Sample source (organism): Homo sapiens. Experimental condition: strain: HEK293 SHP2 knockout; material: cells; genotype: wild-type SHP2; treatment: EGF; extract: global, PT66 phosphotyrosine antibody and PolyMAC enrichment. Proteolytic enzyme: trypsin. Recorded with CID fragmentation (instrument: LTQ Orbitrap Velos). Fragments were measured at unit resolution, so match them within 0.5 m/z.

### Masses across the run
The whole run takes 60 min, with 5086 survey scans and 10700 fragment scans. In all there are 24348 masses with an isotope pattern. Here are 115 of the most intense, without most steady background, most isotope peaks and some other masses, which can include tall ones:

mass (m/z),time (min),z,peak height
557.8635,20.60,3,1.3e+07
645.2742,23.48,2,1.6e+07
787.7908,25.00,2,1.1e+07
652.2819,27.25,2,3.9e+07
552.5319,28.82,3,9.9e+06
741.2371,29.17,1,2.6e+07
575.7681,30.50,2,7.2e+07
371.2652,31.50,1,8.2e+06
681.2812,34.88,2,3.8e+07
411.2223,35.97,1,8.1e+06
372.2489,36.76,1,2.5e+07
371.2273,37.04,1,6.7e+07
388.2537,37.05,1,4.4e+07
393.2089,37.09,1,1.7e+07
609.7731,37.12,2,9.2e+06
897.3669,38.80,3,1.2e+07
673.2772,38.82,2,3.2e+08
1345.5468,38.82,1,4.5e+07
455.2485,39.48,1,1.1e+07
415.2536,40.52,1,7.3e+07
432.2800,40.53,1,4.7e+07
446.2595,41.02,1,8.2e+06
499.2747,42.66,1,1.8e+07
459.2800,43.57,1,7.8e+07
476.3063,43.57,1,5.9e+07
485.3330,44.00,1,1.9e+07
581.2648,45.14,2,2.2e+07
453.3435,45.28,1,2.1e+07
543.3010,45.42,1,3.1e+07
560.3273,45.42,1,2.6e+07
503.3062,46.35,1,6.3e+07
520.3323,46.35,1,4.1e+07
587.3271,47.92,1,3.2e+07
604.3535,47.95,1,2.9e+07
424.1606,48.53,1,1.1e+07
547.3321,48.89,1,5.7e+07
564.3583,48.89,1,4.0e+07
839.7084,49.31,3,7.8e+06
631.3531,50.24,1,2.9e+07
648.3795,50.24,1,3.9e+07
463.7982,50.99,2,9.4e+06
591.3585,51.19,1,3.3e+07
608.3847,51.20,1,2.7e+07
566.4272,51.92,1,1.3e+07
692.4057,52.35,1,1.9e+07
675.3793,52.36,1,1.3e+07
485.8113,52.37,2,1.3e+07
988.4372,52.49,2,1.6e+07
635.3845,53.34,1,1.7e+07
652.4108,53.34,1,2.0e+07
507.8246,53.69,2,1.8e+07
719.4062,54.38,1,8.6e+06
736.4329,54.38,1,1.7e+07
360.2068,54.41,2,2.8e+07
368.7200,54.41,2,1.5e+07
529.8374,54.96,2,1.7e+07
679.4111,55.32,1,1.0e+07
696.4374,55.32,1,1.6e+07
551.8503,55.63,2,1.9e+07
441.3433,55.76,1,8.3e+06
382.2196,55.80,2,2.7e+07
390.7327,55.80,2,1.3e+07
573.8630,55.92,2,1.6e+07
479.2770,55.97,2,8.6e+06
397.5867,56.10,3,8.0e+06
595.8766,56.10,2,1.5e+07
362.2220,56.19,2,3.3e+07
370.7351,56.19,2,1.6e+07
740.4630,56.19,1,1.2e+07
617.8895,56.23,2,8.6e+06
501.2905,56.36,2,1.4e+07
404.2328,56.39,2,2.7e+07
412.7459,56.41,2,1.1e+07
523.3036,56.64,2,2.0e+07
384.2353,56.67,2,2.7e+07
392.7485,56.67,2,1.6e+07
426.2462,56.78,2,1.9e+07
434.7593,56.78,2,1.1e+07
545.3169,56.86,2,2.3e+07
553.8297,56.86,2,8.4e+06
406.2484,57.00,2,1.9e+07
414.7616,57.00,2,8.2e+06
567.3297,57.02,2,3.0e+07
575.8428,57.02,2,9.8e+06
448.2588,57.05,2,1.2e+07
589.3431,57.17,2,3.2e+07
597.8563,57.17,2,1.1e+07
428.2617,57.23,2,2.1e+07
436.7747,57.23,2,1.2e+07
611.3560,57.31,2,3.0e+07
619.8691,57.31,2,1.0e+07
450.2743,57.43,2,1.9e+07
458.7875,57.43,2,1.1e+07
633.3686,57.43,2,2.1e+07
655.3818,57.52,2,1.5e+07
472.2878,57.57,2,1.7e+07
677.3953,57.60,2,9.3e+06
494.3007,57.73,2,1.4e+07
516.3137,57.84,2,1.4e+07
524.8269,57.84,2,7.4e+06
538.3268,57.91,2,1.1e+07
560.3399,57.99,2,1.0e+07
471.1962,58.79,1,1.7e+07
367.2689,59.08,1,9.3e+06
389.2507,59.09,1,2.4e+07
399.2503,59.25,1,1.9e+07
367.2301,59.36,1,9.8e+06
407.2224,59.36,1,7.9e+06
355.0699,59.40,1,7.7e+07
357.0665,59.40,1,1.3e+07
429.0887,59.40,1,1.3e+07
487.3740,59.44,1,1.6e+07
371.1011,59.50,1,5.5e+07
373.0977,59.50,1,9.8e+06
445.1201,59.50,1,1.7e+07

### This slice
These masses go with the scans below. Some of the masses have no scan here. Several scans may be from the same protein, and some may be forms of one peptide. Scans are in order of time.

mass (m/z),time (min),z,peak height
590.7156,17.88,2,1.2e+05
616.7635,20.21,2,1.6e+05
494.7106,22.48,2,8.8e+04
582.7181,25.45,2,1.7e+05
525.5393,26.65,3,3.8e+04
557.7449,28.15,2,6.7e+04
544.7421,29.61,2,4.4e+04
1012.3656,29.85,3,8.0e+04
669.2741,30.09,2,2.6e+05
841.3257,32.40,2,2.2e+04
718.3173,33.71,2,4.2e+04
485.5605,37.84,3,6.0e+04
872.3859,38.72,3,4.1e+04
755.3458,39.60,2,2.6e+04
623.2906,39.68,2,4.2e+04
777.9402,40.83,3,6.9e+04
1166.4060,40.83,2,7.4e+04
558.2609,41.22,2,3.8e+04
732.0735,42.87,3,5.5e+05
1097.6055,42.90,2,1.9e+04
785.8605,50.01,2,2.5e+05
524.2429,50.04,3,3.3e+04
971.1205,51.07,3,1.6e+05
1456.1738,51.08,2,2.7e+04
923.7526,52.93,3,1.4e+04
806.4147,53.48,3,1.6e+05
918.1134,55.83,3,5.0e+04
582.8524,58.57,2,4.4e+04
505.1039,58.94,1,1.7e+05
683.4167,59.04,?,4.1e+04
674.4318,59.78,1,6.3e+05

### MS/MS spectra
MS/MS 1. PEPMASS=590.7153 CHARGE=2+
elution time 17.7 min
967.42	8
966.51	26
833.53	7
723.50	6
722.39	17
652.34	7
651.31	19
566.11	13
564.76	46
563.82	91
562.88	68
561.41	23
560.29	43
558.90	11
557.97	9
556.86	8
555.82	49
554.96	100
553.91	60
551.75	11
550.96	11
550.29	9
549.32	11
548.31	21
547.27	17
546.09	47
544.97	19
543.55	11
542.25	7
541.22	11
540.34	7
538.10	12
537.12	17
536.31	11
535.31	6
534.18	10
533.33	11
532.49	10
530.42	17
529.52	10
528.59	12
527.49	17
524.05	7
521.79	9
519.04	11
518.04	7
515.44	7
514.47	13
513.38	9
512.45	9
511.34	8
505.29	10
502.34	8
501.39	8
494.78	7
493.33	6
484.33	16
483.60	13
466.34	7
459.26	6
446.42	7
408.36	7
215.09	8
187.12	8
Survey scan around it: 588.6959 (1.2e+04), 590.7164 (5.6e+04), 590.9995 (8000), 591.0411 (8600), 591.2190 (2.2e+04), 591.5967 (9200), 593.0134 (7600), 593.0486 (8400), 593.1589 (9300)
Ions assigned:
408.36  y3
651.31  y4
722.39  y5
966.51  y7
533.33  y8^2+
215.09  b2
459.26  b4
530.42  b5
833.53  y6-H2O
512.45  b5-H2O
187.12  a2
652.34  y4 isotope
723.50  y5 isotope
967.42  y7 isotope
Best match: DVDEAY[Phospho]M[Oxidation]NK
Confidence in the match: 0.90
Source protein: Keratin, type II cytoskeletal 8 (KRT8, P05787) (or a close relative)

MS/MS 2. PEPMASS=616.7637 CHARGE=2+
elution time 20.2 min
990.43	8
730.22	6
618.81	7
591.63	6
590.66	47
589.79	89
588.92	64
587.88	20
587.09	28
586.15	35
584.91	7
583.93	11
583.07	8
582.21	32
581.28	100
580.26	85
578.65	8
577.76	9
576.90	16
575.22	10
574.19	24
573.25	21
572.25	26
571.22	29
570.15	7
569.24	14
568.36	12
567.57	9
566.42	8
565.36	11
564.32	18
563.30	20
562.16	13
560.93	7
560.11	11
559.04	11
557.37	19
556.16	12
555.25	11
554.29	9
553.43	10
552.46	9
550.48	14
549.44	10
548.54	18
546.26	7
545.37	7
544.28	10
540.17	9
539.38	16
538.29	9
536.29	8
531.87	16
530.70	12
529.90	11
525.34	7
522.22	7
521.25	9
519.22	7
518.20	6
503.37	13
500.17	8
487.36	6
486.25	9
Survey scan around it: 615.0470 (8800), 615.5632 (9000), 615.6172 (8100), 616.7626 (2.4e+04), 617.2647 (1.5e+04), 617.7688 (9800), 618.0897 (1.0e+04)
Ions assigned:
503.37  y4
990.43  y7
486.25  b3
730.22  b5
Best match: NKY[Phospho]EDEINK
Confidence in the match: 0.90
Source protein: Keratin, type II cytoskeletal 8 (KRT8, P05787) (or a close relative)

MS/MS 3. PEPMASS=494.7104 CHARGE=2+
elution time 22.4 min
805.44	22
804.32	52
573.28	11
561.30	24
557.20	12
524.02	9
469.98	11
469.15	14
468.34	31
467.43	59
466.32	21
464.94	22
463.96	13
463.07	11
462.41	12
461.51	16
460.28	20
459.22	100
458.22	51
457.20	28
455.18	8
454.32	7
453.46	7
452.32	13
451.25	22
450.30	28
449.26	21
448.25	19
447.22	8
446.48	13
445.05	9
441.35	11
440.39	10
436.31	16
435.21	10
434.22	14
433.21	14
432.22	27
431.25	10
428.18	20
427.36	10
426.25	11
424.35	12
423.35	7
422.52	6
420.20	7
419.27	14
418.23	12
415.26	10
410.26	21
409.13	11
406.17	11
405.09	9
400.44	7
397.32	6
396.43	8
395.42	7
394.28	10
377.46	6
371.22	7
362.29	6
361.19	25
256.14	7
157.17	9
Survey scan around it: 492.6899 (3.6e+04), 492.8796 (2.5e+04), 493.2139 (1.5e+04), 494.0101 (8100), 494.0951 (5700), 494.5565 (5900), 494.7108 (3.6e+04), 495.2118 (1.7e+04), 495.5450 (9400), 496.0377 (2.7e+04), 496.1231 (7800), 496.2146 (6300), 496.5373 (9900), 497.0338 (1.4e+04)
Ions assigned:
361.19  y3
432.22  y4
561.30  y5
804.32  y6
459.22  y7^2+
428.18  b3
557.20  b4
410.26  b3-H2O
157.17  a2
362.29  y3 isotope
805.44  y6 isotope
Best match: ALY[Phospho]EAGER
Confidence in the match: 0.99
Source protein: Annexin A1 (ANXA1, P04083)

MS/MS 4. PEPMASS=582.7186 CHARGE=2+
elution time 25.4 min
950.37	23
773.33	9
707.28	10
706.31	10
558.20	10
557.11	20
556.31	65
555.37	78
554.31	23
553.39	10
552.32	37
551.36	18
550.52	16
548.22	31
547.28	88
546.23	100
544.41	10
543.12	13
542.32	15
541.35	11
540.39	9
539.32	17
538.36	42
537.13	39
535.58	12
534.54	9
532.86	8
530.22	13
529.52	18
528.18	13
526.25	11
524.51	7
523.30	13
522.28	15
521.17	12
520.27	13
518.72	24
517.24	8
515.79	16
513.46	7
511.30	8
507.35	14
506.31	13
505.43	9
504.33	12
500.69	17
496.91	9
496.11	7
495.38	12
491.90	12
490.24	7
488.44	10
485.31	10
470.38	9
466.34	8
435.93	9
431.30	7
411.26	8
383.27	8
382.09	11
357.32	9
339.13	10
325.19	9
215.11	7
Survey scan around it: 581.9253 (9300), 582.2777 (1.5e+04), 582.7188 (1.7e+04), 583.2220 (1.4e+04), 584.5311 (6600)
Compared with scan 1, this peptide measures about 15.99 Da lighter. Recurring here: scan 1's b2 and b5. Shifted by that mass: scan 1's y5 to 706.31, y7 to 950.37.
Ions assigned:
706.31  y5
950.37  y7
215.11  b2
530.22  b5
773.33  b6
431.30  a4
Best match: DVDEAY[Phospho]MNK
Confidence in the match: 0.90
Source protein: Keratin, type II cytoskeletal 8 (KRT8, P05787) (or a close relative)

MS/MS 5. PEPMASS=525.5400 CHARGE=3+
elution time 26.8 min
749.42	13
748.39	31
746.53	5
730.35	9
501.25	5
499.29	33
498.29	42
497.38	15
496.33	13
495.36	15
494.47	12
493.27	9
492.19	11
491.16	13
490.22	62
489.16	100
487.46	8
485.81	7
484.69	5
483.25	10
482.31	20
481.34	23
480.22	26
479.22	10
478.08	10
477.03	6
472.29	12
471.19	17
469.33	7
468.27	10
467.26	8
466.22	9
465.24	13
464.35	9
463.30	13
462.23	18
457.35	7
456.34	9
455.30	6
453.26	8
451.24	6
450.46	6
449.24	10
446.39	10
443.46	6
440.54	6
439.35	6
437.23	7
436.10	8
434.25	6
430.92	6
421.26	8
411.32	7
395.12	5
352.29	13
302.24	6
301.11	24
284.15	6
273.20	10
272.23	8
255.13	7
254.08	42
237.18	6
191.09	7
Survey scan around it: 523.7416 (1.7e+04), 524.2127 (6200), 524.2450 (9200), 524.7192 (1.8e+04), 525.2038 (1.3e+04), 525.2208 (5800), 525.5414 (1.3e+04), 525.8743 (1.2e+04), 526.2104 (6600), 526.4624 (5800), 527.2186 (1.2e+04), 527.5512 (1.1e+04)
Ions assigned: -
Best match: none found

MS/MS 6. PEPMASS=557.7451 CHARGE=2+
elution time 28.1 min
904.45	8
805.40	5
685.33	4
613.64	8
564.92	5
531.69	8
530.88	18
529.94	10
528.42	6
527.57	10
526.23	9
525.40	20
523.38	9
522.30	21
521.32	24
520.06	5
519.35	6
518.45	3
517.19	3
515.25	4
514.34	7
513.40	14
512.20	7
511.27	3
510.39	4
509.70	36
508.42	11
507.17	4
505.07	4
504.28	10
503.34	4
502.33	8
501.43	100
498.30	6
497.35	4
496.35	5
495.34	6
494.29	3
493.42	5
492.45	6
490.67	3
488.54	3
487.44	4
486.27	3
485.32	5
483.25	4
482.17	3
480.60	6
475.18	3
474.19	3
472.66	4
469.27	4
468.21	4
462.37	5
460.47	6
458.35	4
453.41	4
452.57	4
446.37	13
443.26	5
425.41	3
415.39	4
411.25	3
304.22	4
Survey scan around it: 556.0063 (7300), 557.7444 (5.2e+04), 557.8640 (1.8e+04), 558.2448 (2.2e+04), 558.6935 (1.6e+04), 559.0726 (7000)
Ions assigned: -
Best match: none found

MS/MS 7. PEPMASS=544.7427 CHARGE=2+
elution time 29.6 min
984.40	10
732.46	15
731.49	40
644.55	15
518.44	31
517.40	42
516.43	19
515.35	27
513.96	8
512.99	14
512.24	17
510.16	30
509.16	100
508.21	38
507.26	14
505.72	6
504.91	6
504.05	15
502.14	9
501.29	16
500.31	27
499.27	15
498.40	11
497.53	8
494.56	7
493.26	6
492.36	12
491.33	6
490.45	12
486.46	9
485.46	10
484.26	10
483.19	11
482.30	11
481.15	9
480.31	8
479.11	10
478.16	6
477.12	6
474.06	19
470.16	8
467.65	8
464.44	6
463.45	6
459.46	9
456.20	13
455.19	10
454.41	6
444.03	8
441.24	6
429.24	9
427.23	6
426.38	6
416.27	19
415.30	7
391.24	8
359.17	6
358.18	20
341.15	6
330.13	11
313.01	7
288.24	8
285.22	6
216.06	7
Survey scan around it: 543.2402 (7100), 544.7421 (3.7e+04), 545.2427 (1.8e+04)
Ions assigned:
288.24  y2
416.27  y3
515.35  y4
644.55  y5
731.49  y6
358.18  b2
498.40  y4-NH3
341.15  b2-NH3
427.23  b3-H2O
330.13  a2
359.17  b2 isotope
732.46  y6 isotope
Best match: NY[Phospho]SEVQIR
Confidence in the match: 0.90
Source protein: Progesterone-induced-blocking factor 1 (PIBF1, Q8WXW3)

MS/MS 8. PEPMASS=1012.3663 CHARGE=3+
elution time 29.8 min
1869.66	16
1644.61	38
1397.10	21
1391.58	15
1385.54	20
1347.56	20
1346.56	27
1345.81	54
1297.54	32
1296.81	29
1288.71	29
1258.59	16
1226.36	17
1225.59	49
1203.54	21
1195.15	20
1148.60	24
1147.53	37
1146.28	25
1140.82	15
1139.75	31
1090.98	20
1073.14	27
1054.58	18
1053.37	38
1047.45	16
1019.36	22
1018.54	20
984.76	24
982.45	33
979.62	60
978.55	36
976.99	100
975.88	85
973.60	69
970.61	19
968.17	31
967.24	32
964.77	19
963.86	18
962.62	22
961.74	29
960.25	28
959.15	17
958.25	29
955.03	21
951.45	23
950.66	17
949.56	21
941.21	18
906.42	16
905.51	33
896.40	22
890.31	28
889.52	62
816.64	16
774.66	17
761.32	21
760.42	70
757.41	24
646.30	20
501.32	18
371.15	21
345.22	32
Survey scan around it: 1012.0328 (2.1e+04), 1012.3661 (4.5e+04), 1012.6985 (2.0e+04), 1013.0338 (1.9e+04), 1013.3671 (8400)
Ions assigned:
345.22  y3
646.30  y6
760.42  y7
889.52  y8
1018.54  y9
1147.53  y10
1391.58  y12
1139.75  y19^2+
501.32  b4
757.41  b6
1053.37  b8
1225.59  b10
1644.61  b13
1345.81  b22^2+
1258.59  y11-H2O
1090.98  y19-H3PO4^2+
1195.15  y20-H2O^2+ or b19^2+
979.62  precursor-H3PO4^3+
761.32  y7 isotope
1148.60  y10 isotope
Best match: EELEQQT[+79.9663]DGDC[+58.0055]EEDEEEENDGETPK
Confidence in the match: 0.90
Source protein: Translocation protein SEC62 (SEC62, Q99442)

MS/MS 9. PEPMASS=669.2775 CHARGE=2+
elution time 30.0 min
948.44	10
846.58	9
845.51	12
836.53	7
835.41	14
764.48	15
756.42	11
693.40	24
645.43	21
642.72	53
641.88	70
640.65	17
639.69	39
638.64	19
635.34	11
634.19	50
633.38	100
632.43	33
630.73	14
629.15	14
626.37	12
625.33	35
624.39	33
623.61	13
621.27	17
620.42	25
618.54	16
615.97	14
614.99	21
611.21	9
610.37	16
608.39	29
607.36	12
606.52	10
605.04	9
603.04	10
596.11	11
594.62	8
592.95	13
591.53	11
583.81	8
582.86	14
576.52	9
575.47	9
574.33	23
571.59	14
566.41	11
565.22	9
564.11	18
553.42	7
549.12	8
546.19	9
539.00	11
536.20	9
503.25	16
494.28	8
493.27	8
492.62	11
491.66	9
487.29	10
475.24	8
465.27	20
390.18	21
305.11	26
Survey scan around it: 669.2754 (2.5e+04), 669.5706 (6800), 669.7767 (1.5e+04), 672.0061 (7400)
Ions assigned:
390.18  y2
503.25  y3
574.33  y4
645.43  y5
845.51  y7
549.12  y9^2+
493.27  b4
693.40  b6
764.48  b7
835.41  b8
948.44  b9
475.24  b4-H2O
546.19  b5-H2O
465.27  a4
575.47  y4 isotope
836.53  b8 isotope
Best match: [Gln->pyro-Glu]-QEDHAEAALY[Phospho]K
Confidence in the match: 0.99
Source protein: Mast/stem cell growth factor receptor Kit (KIT, P10721)

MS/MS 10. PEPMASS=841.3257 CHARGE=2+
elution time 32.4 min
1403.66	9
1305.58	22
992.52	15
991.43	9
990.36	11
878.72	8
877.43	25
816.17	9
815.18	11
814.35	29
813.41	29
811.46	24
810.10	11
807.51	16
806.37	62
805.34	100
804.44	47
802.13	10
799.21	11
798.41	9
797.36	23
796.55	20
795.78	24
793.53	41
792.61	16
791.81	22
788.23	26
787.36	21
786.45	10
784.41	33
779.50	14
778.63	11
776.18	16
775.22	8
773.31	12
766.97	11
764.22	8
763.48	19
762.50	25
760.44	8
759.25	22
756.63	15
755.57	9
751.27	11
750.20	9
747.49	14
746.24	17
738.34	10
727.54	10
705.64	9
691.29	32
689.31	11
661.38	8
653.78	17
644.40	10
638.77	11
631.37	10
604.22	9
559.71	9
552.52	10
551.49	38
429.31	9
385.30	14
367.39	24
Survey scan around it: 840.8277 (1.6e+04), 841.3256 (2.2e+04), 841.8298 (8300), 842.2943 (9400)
Ions assigned:
604.22  y4
691.29  y5
877.43  y7
992.52  y8
1305.58  y11
689.31  b6
804.44  b7
990.36  b9
786.45  b7-H2O
661.38  a6
Best match: YPDPSEDADSSY[Phospho]VR via the M+1 peak
Confidence in the match: 0.45
Other possibilities: YPDPSEDADSS[Phospho]YVR via the M+1 peak [0.40]; YPDPSEDADS[Phospho]SYVR via the M+1 peak [0.10]
Localization is not certain.
Source protein: Sprouty-related, EVH1 domain-containing protein 2 (SPRED2, Q7Z698)

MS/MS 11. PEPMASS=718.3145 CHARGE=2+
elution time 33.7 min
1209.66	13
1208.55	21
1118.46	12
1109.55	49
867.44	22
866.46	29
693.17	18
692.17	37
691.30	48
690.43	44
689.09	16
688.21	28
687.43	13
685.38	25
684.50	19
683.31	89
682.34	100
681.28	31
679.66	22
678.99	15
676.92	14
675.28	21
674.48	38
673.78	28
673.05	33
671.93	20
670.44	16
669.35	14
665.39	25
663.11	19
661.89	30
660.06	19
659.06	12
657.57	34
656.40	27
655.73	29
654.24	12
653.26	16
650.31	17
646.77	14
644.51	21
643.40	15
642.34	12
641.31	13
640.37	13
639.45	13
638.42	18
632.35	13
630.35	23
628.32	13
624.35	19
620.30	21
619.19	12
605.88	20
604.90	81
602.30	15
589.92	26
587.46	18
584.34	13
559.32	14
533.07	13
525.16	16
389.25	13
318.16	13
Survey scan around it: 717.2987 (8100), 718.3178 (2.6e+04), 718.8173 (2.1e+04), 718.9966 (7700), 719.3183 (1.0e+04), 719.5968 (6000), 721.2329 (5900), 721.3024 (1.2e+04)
Ions assigned:
318.16  y3
389.25  y4
866.46  y8
1109.55  y9
1208.55  y10
604.90  y10^2+
661.89  y11^2+
1118.46  b9
1209.66  y10 isotope
Best match: INVY[Phospho]YNEAAGNK
Confidence in the match: 0.85
Other possibilities: INVYY[Phospho]NEAAGNK [0.05]
Localization is not certain.
Source protein: Tubulin beta-2A chain (TUBB2A, Q13885)

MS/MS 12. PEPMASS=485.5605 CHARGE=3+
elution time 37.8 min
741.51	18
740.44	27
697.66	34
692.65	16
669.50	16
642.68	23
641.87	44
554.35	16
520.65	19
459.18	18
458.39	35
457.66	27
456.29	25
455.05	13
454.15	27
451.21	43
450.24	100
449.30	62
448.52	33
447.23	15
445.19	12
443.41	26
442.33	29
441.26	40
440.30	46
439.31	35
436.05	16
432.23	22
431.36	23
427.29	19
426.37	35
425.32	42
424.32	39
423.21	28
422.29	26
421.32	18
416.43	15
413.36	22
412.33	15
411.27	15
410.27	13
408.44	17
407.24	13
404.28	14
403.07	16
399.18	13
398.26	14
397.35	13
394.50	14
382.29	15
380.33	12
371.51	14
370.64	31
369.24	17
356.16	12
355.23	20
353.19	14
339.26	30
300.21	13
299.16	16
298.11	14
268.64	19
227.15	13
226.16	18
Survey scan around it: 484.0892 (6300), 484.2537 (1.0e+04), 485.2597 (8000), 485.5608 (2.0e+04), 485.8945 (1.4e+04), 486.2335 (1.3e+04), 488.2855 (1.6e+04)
Ions assigned:
425.32  y3
554.35  y4
669.50  y5
740.44  y6
370.64  y6^2+
641.87  y10^2+
692.65  y11^2+
Best match: ATY[Phospho]LSVADEHLR
Confidence in the match: 0.75
Other possibilities: ATYLS[Phospho]VADEHLR [0.20]
Localization is not certain.
Source protein: Protein tweety homolog 2 (TTYH2, Q9BSA4)

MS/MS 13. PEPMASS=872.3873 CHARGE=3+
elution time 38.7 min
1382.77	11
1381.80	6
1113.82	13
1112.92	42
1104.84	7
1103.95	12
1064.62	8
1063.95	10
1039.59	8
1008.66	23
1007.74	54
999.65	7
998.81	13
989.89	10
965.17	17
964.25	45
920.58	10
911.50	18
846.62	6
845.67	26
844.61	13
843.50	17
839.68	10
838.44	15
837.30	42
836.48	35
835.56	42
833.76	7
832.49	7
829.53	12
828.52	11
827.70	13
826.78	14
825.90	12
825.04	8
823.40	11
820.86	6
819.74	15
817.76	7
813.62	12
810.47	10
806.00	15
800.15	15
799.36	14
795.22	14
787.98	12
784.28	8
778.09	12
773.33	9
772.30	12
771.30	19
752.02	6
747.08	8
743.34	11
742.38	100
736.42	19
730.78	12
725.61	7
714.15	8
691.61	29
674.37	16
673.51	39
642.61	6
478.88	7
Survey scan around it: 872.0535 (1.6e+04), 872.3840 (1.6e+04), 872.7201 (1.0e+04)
Ions assigned:
843.50  y6
478.88  y7^2+
1381.80  y12
691.61  y12^2+
799.36  y14^2+
920.58  y16^2+
964.25  y17^2+
1007.74  y18^2+
1063.95  y19^2+
1112.92  y20^2+
742.38  y20^3+
771.30  y21^3+
Best match: ESSSPLSSNQSEPGSIALNSY[Phospho]HSR via the M+1 peak
Confidence in the match: 0.85
Source protein: Interferon gamma receptor 1 (IFNGR1, P15260)

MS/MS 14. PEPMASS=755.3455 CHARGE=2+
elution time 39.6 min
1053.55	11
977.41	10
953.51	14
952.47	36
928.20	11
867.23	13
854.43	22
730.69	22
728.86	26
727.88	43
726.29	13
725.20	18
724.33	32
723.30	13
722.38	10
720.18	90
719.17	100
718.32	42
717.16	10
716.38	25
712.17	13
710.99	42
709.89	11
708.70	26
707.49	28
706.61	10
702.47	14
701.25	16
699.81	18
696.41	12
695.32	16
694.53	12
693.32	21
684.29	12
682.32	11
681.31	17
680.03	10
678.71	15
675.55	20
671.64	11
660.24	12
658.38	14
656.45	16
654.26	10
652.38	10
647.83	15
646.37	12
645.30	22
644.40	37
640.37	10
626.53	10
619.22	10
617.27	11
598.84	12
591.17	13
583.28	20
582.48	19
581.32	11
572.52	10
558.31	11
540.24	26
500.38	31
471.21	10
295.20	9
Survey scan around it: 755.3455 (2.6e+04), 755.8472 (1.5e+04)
Ions assigned:
952.47  y8
1053.55  y9
558.31  b5
644.40  y6-H3PO4
854.43  y8-H3PO4
540.24  b5-H2O
706.61  precursor-H3PO4^2+
953.51  y8 isotope
Best match: IEDVTPIPS[Phospho]DSTR
Confidence in the match: 0.85
Source protein: Small ribosomal subunit protein uS11 (RPS14, P62263)

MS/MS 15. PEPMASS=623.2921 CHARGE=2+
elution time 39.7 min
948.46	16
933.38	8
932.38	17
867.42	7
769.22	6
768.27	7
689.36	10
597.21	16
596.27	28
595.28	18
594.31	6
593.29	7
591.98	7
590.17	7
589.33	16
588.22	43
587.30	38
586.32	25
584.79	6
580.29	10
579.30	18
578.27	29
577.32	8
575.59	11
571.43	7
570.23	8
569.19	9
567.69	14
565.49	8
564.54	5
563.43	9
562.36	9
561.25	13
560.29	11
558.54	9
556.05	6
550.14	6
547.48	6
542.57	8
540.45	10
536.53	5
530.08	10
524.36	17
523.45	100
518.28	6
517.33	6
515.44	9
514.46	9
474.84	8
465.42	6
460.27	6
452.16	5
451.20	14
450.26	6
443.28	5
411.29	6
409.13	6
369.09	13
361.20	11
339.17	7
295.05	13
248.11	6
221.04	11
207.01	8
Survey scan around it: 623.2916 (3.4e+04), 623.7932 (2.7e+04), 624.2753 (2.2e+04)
Ions assigned: -
Best match: none found

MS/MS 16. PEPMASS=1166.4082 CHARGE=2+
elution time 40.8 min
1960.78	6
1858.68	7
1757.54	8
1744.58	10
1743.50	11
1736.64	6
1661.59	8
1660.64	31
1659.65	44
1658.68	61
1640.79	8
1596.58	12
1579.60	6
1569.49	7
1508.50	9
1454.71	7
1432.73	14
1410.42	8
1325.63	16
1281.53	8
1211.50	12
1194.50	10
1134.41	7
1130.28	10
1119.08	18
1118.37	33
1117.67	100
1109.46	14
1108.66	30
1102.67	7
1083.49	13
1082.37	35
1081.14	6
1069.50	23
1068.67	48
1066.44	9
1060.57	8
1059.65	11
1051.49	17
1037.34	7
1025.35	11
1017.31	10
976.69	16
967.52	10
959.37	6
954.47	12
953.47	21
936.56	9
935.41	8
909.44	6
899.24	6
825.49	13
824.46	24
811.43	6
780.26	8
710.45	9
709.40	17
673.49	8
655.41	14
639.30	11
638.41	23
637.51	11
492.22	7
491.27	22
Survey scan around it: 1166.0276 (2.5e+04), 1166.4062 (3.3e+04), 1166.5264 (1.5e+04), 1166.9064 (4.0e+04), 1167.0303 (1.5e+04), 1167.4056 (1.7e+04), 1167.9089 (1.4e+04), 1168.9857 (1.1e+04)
Ions assigned:
491.27  y4
638.41  y5
709.40  y6
824.46  y7
953.47  y8
1082.37  y9
1211.50  y10
1325.63  y11
1454.71  y12
1736.64  y14
1508.50  b12
935.41  y8-H2O
1194.50  y10-NH3
1025.35  y17-H3PO4^2+
780.26  b7-H3PO4
909.44  b8-H3PO4
1281.53  b11-H3PO4
1410.42  b12-H3PO4
1596.58  b14-H3PO4
1743.50  b15-H3PO4
1117.67  precursor-H3PO4^2+
492.22  y4 isotope
639.30  y5 isotope
710.45  y6 isotope
825.49  y7 isotope
954.47  y8 isotope
1083.49  y9 isotope
1744.58  b15-H3PO4 isotope
Best match: ALT[Phospho]DDS[Phospho]DENEEEDAFTDQK
Confidence in the match: 0.99
Source protein: InaD-like protein (PATJ, Q8NI35)

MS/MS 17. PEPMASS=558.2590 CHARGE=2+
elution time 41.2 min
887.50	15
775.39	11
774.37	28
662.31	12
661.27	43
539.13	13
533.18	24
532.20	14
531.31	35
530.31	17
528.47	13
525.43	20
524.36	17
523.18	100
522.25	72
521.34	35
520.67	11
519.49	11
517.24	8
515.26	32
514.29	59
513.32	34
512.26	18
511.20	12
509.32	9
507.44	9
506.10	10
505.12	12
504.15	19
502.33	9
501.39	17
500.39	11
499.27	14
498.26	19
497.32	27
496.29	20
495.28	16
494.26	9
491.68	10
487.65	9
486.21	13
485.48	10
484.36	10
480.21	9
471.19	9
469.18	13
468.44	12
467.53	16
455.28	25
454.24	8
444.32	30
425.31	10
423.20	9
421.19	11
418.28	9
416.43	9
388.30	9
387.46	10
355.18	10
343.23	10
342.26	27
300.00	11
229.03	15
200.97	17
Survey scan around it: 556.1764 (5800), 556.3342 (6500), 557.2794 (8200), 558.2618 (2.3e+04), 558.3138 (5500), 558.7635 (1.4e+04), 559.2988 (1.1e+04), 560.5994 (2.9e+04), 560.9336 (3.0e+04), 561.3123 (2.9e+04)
Ions assigned:
533.18  y3
661.27  y4
774.37  y5
887.50  y6
444.32  y6^2+
229.03  b2
342.26  b3
455.28  b4
662.31  y4 isotope
775.39  y5 isotope
Best match: DILIQY[Phospho]DR
Confidence in the match: 0.98
Source protein: Small ribosomal subunit protein uS9 (RPS16, P62249)

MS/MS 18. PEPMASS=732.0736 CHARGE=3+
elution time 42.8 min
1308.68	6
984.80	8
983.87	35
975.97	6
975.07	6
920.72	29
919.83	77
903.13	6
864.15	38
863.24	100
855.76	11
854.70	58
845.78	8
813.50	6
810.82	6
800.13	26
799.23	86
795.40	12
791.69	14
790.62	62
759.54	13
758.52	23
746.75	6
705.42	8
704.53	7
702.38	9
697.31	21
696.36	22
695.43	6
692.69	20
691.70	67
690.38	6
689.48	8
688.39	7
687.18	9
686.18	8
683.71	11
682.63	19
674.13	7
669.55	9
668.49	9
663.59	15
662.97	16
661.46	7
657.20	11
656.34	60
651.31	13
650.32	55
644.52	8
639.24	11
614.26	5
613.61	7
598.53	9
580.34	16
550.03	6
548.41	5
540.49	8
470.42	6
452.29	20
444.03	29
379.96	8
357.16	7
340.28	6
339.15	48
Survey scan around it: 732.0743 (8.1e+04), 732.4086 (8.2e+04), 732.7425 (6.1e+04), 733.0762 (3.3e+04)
Ions assigned:
661.46  y7
758.52  y8
379.96  y8^2+
444.03  y9^2+
550.03  y11^2+
614.26  y12^2+
662.97  y13^2+
691.70  y14^2+
799.23  y16^2+
863.24  y17^2+
919.83  y18^2+
983.87  y19^2+
656.34  y19^3+
357.16  b3
470.42  b4
598.53  b5
813.50  b7
1308.68  b12
682.63  y14-H2O^2+
339.15  b3-H2O
452.29  b4-H2O
580.34  b5-H2O
795.40  b7-H2O
759.54  y8 isotope
Best match: EVQLQQSGPELVKPGASVKIS
Confidence in the match: 0.99

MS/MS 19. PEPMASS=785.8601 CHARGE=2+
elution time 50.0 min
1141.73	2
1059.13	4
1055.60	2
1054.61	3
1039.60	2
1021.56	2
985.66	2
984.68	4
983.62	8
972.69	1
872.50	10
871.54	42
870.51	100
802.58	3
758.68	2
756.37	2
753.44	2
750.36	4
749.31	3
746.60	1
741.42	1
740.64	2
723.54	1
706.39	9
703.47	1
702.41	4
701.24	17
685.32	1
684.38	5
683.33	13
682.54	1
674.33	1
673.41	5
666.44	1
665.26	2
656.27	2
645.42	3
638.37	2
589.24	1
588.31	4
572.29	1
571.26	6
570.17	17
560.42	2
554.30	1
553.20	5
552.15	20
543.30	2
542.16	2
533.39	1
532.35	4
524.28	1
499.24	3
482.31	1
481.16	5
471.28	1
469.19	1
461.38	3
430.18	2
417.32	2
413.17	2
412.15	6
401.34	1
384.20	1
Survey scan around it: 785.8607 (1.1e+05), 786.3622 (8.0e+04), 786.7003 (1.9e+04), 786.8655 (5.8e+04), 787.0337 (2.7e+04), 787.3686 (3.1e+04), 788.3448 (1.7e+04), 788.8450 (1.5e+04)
Ions assigned:
532.35  y4
645.42  y5
870.51  y7
983.62  y8
1054.61  y9
430.18  b3
588.31  b5
701.24  b6
1039.60  b9
412.15  b3-H2O
499.24  b4-H2O
570.17  b5-H2O
683.33  b6-H2O
673.41  a6
533.39  y4 isotope
571.26  b5-H2O isotope
589.24  b5 isotope
684.38  b6-H2O isotope
702.41  b6 isotope
871.54  y7 isotope
984.68  y8 isotope
1055.60  y9 isotope
Best match: EGY[Phospho]SALPQLDIER
Confidence in the match: 0.99
Source protein: Serine--tRNA ligase, mitochondrial (SARS2, Q9NP81)

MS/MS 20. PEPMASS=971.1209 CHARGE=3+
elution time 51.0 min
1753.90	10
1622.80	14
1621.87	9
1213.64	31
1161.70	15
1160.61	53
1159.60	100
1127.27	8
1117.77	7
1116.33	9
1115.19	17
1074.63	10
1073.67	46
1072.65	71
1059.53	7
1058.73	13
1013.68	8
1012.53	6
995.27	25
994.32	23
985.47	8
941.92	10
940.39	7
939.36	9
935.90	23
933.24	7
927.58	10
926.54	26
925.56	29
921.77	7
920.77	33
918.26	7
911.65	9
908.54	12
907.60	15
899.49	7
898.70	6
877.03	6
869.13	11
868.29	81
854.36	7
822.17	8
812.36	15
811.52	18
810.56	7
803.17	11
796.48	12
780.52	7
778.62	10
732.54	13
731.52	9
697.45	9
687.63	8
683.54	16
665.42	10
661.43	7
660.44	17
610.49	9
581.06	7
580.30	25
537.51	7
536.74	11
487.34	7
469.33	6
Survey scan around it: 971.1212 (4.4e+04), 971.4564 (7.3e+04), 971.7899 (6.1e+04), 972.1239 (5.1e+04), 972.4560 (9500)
Ions assigned:
660.44  y6
731.52  y7
1072.65  y10
536.74  y10^2+
1159.60  y11
580.30  y11^2+
687.63  y13^2+
780.52  y15^2+
994.32  y18^2+
1058.73  y19^2+
1115.19  y20^2+
487.34  b6
683.54  b8
796.48  b9
925.56  b10
1012.53  b11
877.03  b17^2+
920.77  b18^2+
469.33  b6-H2O
665.42  b8-H2O
907.60  b10-H2O
1621.87  b16-H2O
811.52  b16-H2O^2+
868.29  b17-H2O^2+
911.65  b18-H2O^2+
1117.77  b22-H2O^2+
661.43  y6 isotope
1073.67  y10 isotope
1160.61  y11 isotope
Best match: SLGTGAPVIESPY[Phospho]GETISPEDAPESISK
Confidence in the match: 0.85
Source protein: Cleavage stimulation factor subunit 2 (CSTF2, P33240)

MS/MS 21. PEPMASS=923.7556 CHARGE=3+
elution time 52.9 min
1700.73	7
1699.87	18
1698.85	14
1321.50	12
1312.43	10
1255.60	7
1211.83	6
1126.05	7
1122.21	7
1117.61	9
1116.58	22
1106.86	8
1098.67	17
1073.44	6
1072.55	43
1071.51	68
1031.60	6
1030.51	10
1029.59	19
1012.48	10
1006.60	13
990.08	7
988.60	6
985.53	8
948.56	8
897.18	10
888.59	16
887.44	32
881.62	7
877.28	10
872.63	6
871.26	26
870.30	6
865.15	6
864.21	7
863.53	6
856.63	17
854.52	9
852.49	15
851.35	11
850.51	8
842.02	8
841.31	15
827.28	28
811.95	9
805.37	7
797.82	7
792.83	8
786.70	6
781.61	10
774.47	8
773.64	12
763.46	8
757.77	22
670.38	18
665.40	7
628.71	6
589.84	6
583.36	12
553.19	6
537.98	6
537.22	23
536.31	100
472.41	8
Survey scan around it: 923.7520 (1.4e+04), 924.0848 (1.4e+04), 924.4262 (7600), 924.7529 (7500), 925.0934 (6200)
Ions assigned:
763.46  y5
877.28  y6
1071.51  y8
827.28  y14^2+
871.26  y15^2+
1029.59  b8
1116.58  b9
757.77  b13^2+
1698.85  b15
1255.60  b21^2+
1312.43  b22^2+
1012.48  b8-NH3
854.52  a7
536.31  b4-H2O or y8^2+
1030.51  b8 isotope
1072.55  y8 isotope
1117.61  b9 isotope
1699.87  b15 isotope
Best match: [Acetyl]-M[Oxidation]NHIVQTFSPVNSGQPPNY[Phospho]EMLK
Confidence in the match: 0.90
Source protein: Interferon-induced transmembrane protein 2 (IFITM2, Q01629)

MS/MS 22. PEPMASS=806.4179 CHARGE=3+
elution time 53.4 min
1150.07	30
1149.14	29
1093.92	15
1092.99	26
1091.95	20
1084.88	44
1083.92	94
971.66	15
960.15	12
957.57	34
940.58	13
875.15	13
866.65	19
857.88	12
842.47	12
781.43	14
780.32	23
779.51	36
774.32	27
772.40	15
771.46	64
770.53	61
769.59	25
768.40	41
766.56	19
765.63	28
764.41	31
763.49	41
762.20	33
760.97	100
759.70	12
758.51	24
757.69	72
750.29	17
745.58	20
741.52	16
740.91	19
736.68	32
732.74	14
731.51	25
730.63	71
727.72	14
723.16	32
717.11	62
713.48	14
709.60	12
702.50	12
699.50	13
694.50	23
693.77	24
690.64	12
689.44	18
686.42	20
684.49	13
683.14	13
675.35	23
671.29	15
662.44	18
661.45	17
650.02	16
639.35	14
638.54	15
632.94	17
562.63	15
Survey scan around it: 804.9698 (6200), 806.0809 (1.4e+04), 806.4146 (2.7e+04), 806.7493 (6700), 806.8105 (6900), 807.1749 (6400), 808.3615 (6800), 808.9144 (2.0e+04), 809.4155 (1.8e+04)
Ions assigned:
763.49  y6
957.57  y8
760.97  y14^2+
686.42  b7
562.63  b11^2+
730.63  b15^2+
1149.14  b22^2+
Best match: VSSQGNLIPARPAPAPPLY[Phospho]SSLT via the M+1 peak
Confidence in the match: 0.15
Other possibilities: VSS[Phospho]QGNLIPARPAPAPPLYSSLT via the M+1 peak [0.05]; VS[Phospho]SQGNLIPARPAPAPPLYSSLT via the M+1 peak [0.05]
Localization is not certain.
Source protein: Disintegrin and metalloproteinase domain-containing protein 9 (ADAM9, Q13443), if the peptide is right

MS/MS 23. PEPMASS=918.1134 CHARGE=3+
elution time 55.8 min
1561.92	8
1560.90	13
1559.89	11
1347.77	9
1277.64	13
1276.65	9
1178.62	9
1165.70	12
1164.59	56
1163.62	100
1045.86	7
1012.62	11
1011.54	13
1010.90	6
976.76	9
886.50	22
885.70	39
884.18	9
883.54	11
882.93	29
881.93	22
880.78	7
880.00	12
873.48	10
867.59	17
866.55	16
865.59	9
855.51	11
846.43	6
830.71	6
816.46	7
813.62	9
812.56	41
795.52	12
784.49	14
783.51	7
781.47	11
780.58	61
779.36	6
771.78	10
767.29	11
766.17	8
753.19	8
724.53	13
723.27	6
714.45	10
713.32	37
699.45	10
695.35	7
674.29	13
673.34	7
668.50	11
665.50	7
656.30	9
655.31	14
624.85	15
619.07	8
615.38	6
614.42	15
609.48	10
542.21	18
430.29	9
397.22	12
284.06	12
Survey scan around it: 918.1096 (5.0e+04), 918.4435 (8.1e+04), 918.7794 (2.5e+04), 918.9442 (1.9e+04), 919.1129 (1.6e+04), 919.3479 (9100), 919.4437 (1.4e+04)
Ions assigned:
867.59  y7
1277.64  y11
1276.65  y22^2+
784.49  b7
855.51  b8
542.21  b10^2+
673.34  b12^2+
668.50  y6-H3PO4
883.54  y15-H2O^2+
780.58  y21-H3PO4^3+
Best match: KADGQRQALDYVELSPLTQAS[Phospho]PQR via the M+1 peak
Confidence in the match: 0.95
Source protein: TRIO and F-actin-binding protein (TRIOBP, Q9H2D6)

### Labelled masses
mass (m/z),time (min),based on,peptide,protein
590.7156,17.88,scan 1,DVDEAY[Phospho]M[Oxidation]NK,KRT8 (or a close relative)
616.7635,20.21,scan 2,NKY[Phospho]EDEINK,KRT8 (or a close relative)
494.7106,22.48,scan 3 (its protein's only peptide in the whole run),ALY[Phospho]EAGER,ANXA1 (rests on one peptide)
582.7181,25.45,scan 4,DVDEAY[Phospho]MNK,KRT8 (or a close relative)
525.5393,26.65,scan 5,not assigned,-
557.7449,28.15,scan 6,not assigned,-
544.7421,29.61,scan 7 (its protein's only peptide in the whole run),NY[Phospho]SEVQIR,PIBF1 (rests on one peptide)
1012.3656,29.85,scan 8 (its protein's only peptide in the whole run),EELEQQT[+79.9663]DGDC[+58.0055]EEDEEEENDGETPK,SEC62 (rests on one peptide)
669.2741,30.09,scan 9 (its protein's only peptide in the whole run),[Gln->pyro-Glu]-QEDHAEAALY[Phospho]K,KIT (rests on one peptide)
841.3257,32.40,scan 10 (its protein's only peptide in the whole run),YPDPSEDADSSY[Phospho]VR via the M+1 peak (site uncertain),SPRED2 (rests on one peptide)
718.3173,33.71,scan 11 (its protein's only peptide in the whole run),INVY[Phospho]YNEAAGNK (site uncertain),TUBB2A (rests on one peptide)
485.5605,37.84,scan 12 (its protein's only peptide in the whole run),ATY[Phospho]LSVADEHLR (site uncertain),TTYH2 (rests on one peptide)
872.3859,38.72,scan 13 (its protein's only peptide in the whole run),ESSSPLSSNQSEPGSIALNSY[Phospho]HSR via the M+1 peak,IFNGR1 (rests on one peptide)
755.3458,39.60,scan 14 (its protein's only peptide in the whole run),IEDVTPIPS[Phospho]DSTR,RPS14 (rests on one peptide)
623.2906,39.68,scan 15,not assigned,-
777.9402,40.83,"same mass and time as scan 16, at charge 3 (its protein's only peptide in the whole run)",ALT[Phospho]DDS[Phospho]DENEEEDAFTDQK,PATJ (rests on one peptide)
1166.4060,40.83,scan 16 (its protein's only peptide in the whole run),ALT[Phospho]DDS[Phospho]DENEEEDAFTDQK,PATJ (rests on one peptide)
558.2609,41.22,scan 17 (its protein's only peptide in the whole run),DILIQY[Phospho]DR,RPS16 (rests on one peptide)
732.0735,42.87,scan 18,EVQLQQSGPELVKPGASVKIS,-
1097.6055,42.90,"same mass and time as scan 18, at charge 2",EVQLQQSGPELVKPGASVKIS,-
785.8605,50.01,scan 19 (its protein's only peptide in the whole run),EGY[Phospho]SALPQLDIER,SARS2 (rests on one peptide)
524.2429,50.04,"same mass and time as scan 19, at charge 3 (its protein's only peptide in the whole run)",EGY[Phospho]SALPQLDIER,SARS2 (rests on one peptide)
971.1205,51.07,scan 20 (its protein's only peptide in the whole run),SLGTGAPVIESPY[Phospho]GETISPEDAPESISK,CSTF2 (rests on one peptide)
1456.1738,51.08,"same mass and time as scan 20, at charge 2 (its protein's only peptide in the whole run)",SLGTGAPVIESPY[Phospho]GETISPEDAPESISK,CSTF2 (rests on one peptide)
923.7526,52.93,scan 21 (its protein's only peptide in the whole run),[Acetyl]-M[Oxidation]NHIVQTFSPVNSGQPPNY[Phospho]EMLK,IFITM2 (rests on one peptide)
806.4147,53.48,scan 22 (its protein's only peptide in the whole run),VSSQGNLIPARPAPAPPLY[Phospho]SSLT via the M+1 peak (only a guess),"ADAM9, if the peptide is right (rests on one peptide)"
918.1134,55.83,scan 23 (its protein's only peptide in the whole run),KADGQRQALDYVELSPLTQAS[Phospho]PQR via the M+1 peak,TRIOBP (rests on one peptide)
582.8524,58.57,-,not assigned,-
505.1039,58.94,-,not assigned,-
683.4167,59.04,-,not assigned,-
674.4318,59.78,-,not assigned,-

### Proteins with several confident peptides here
- Scans 1, 2 and 4: 2 peptides of Keratin, type II cytoskeletal 8 (KRT8, P05787). These scans cover residues 177-185 and 199-207 of its 483 residues. 1 of the peptides could also come from a close relative.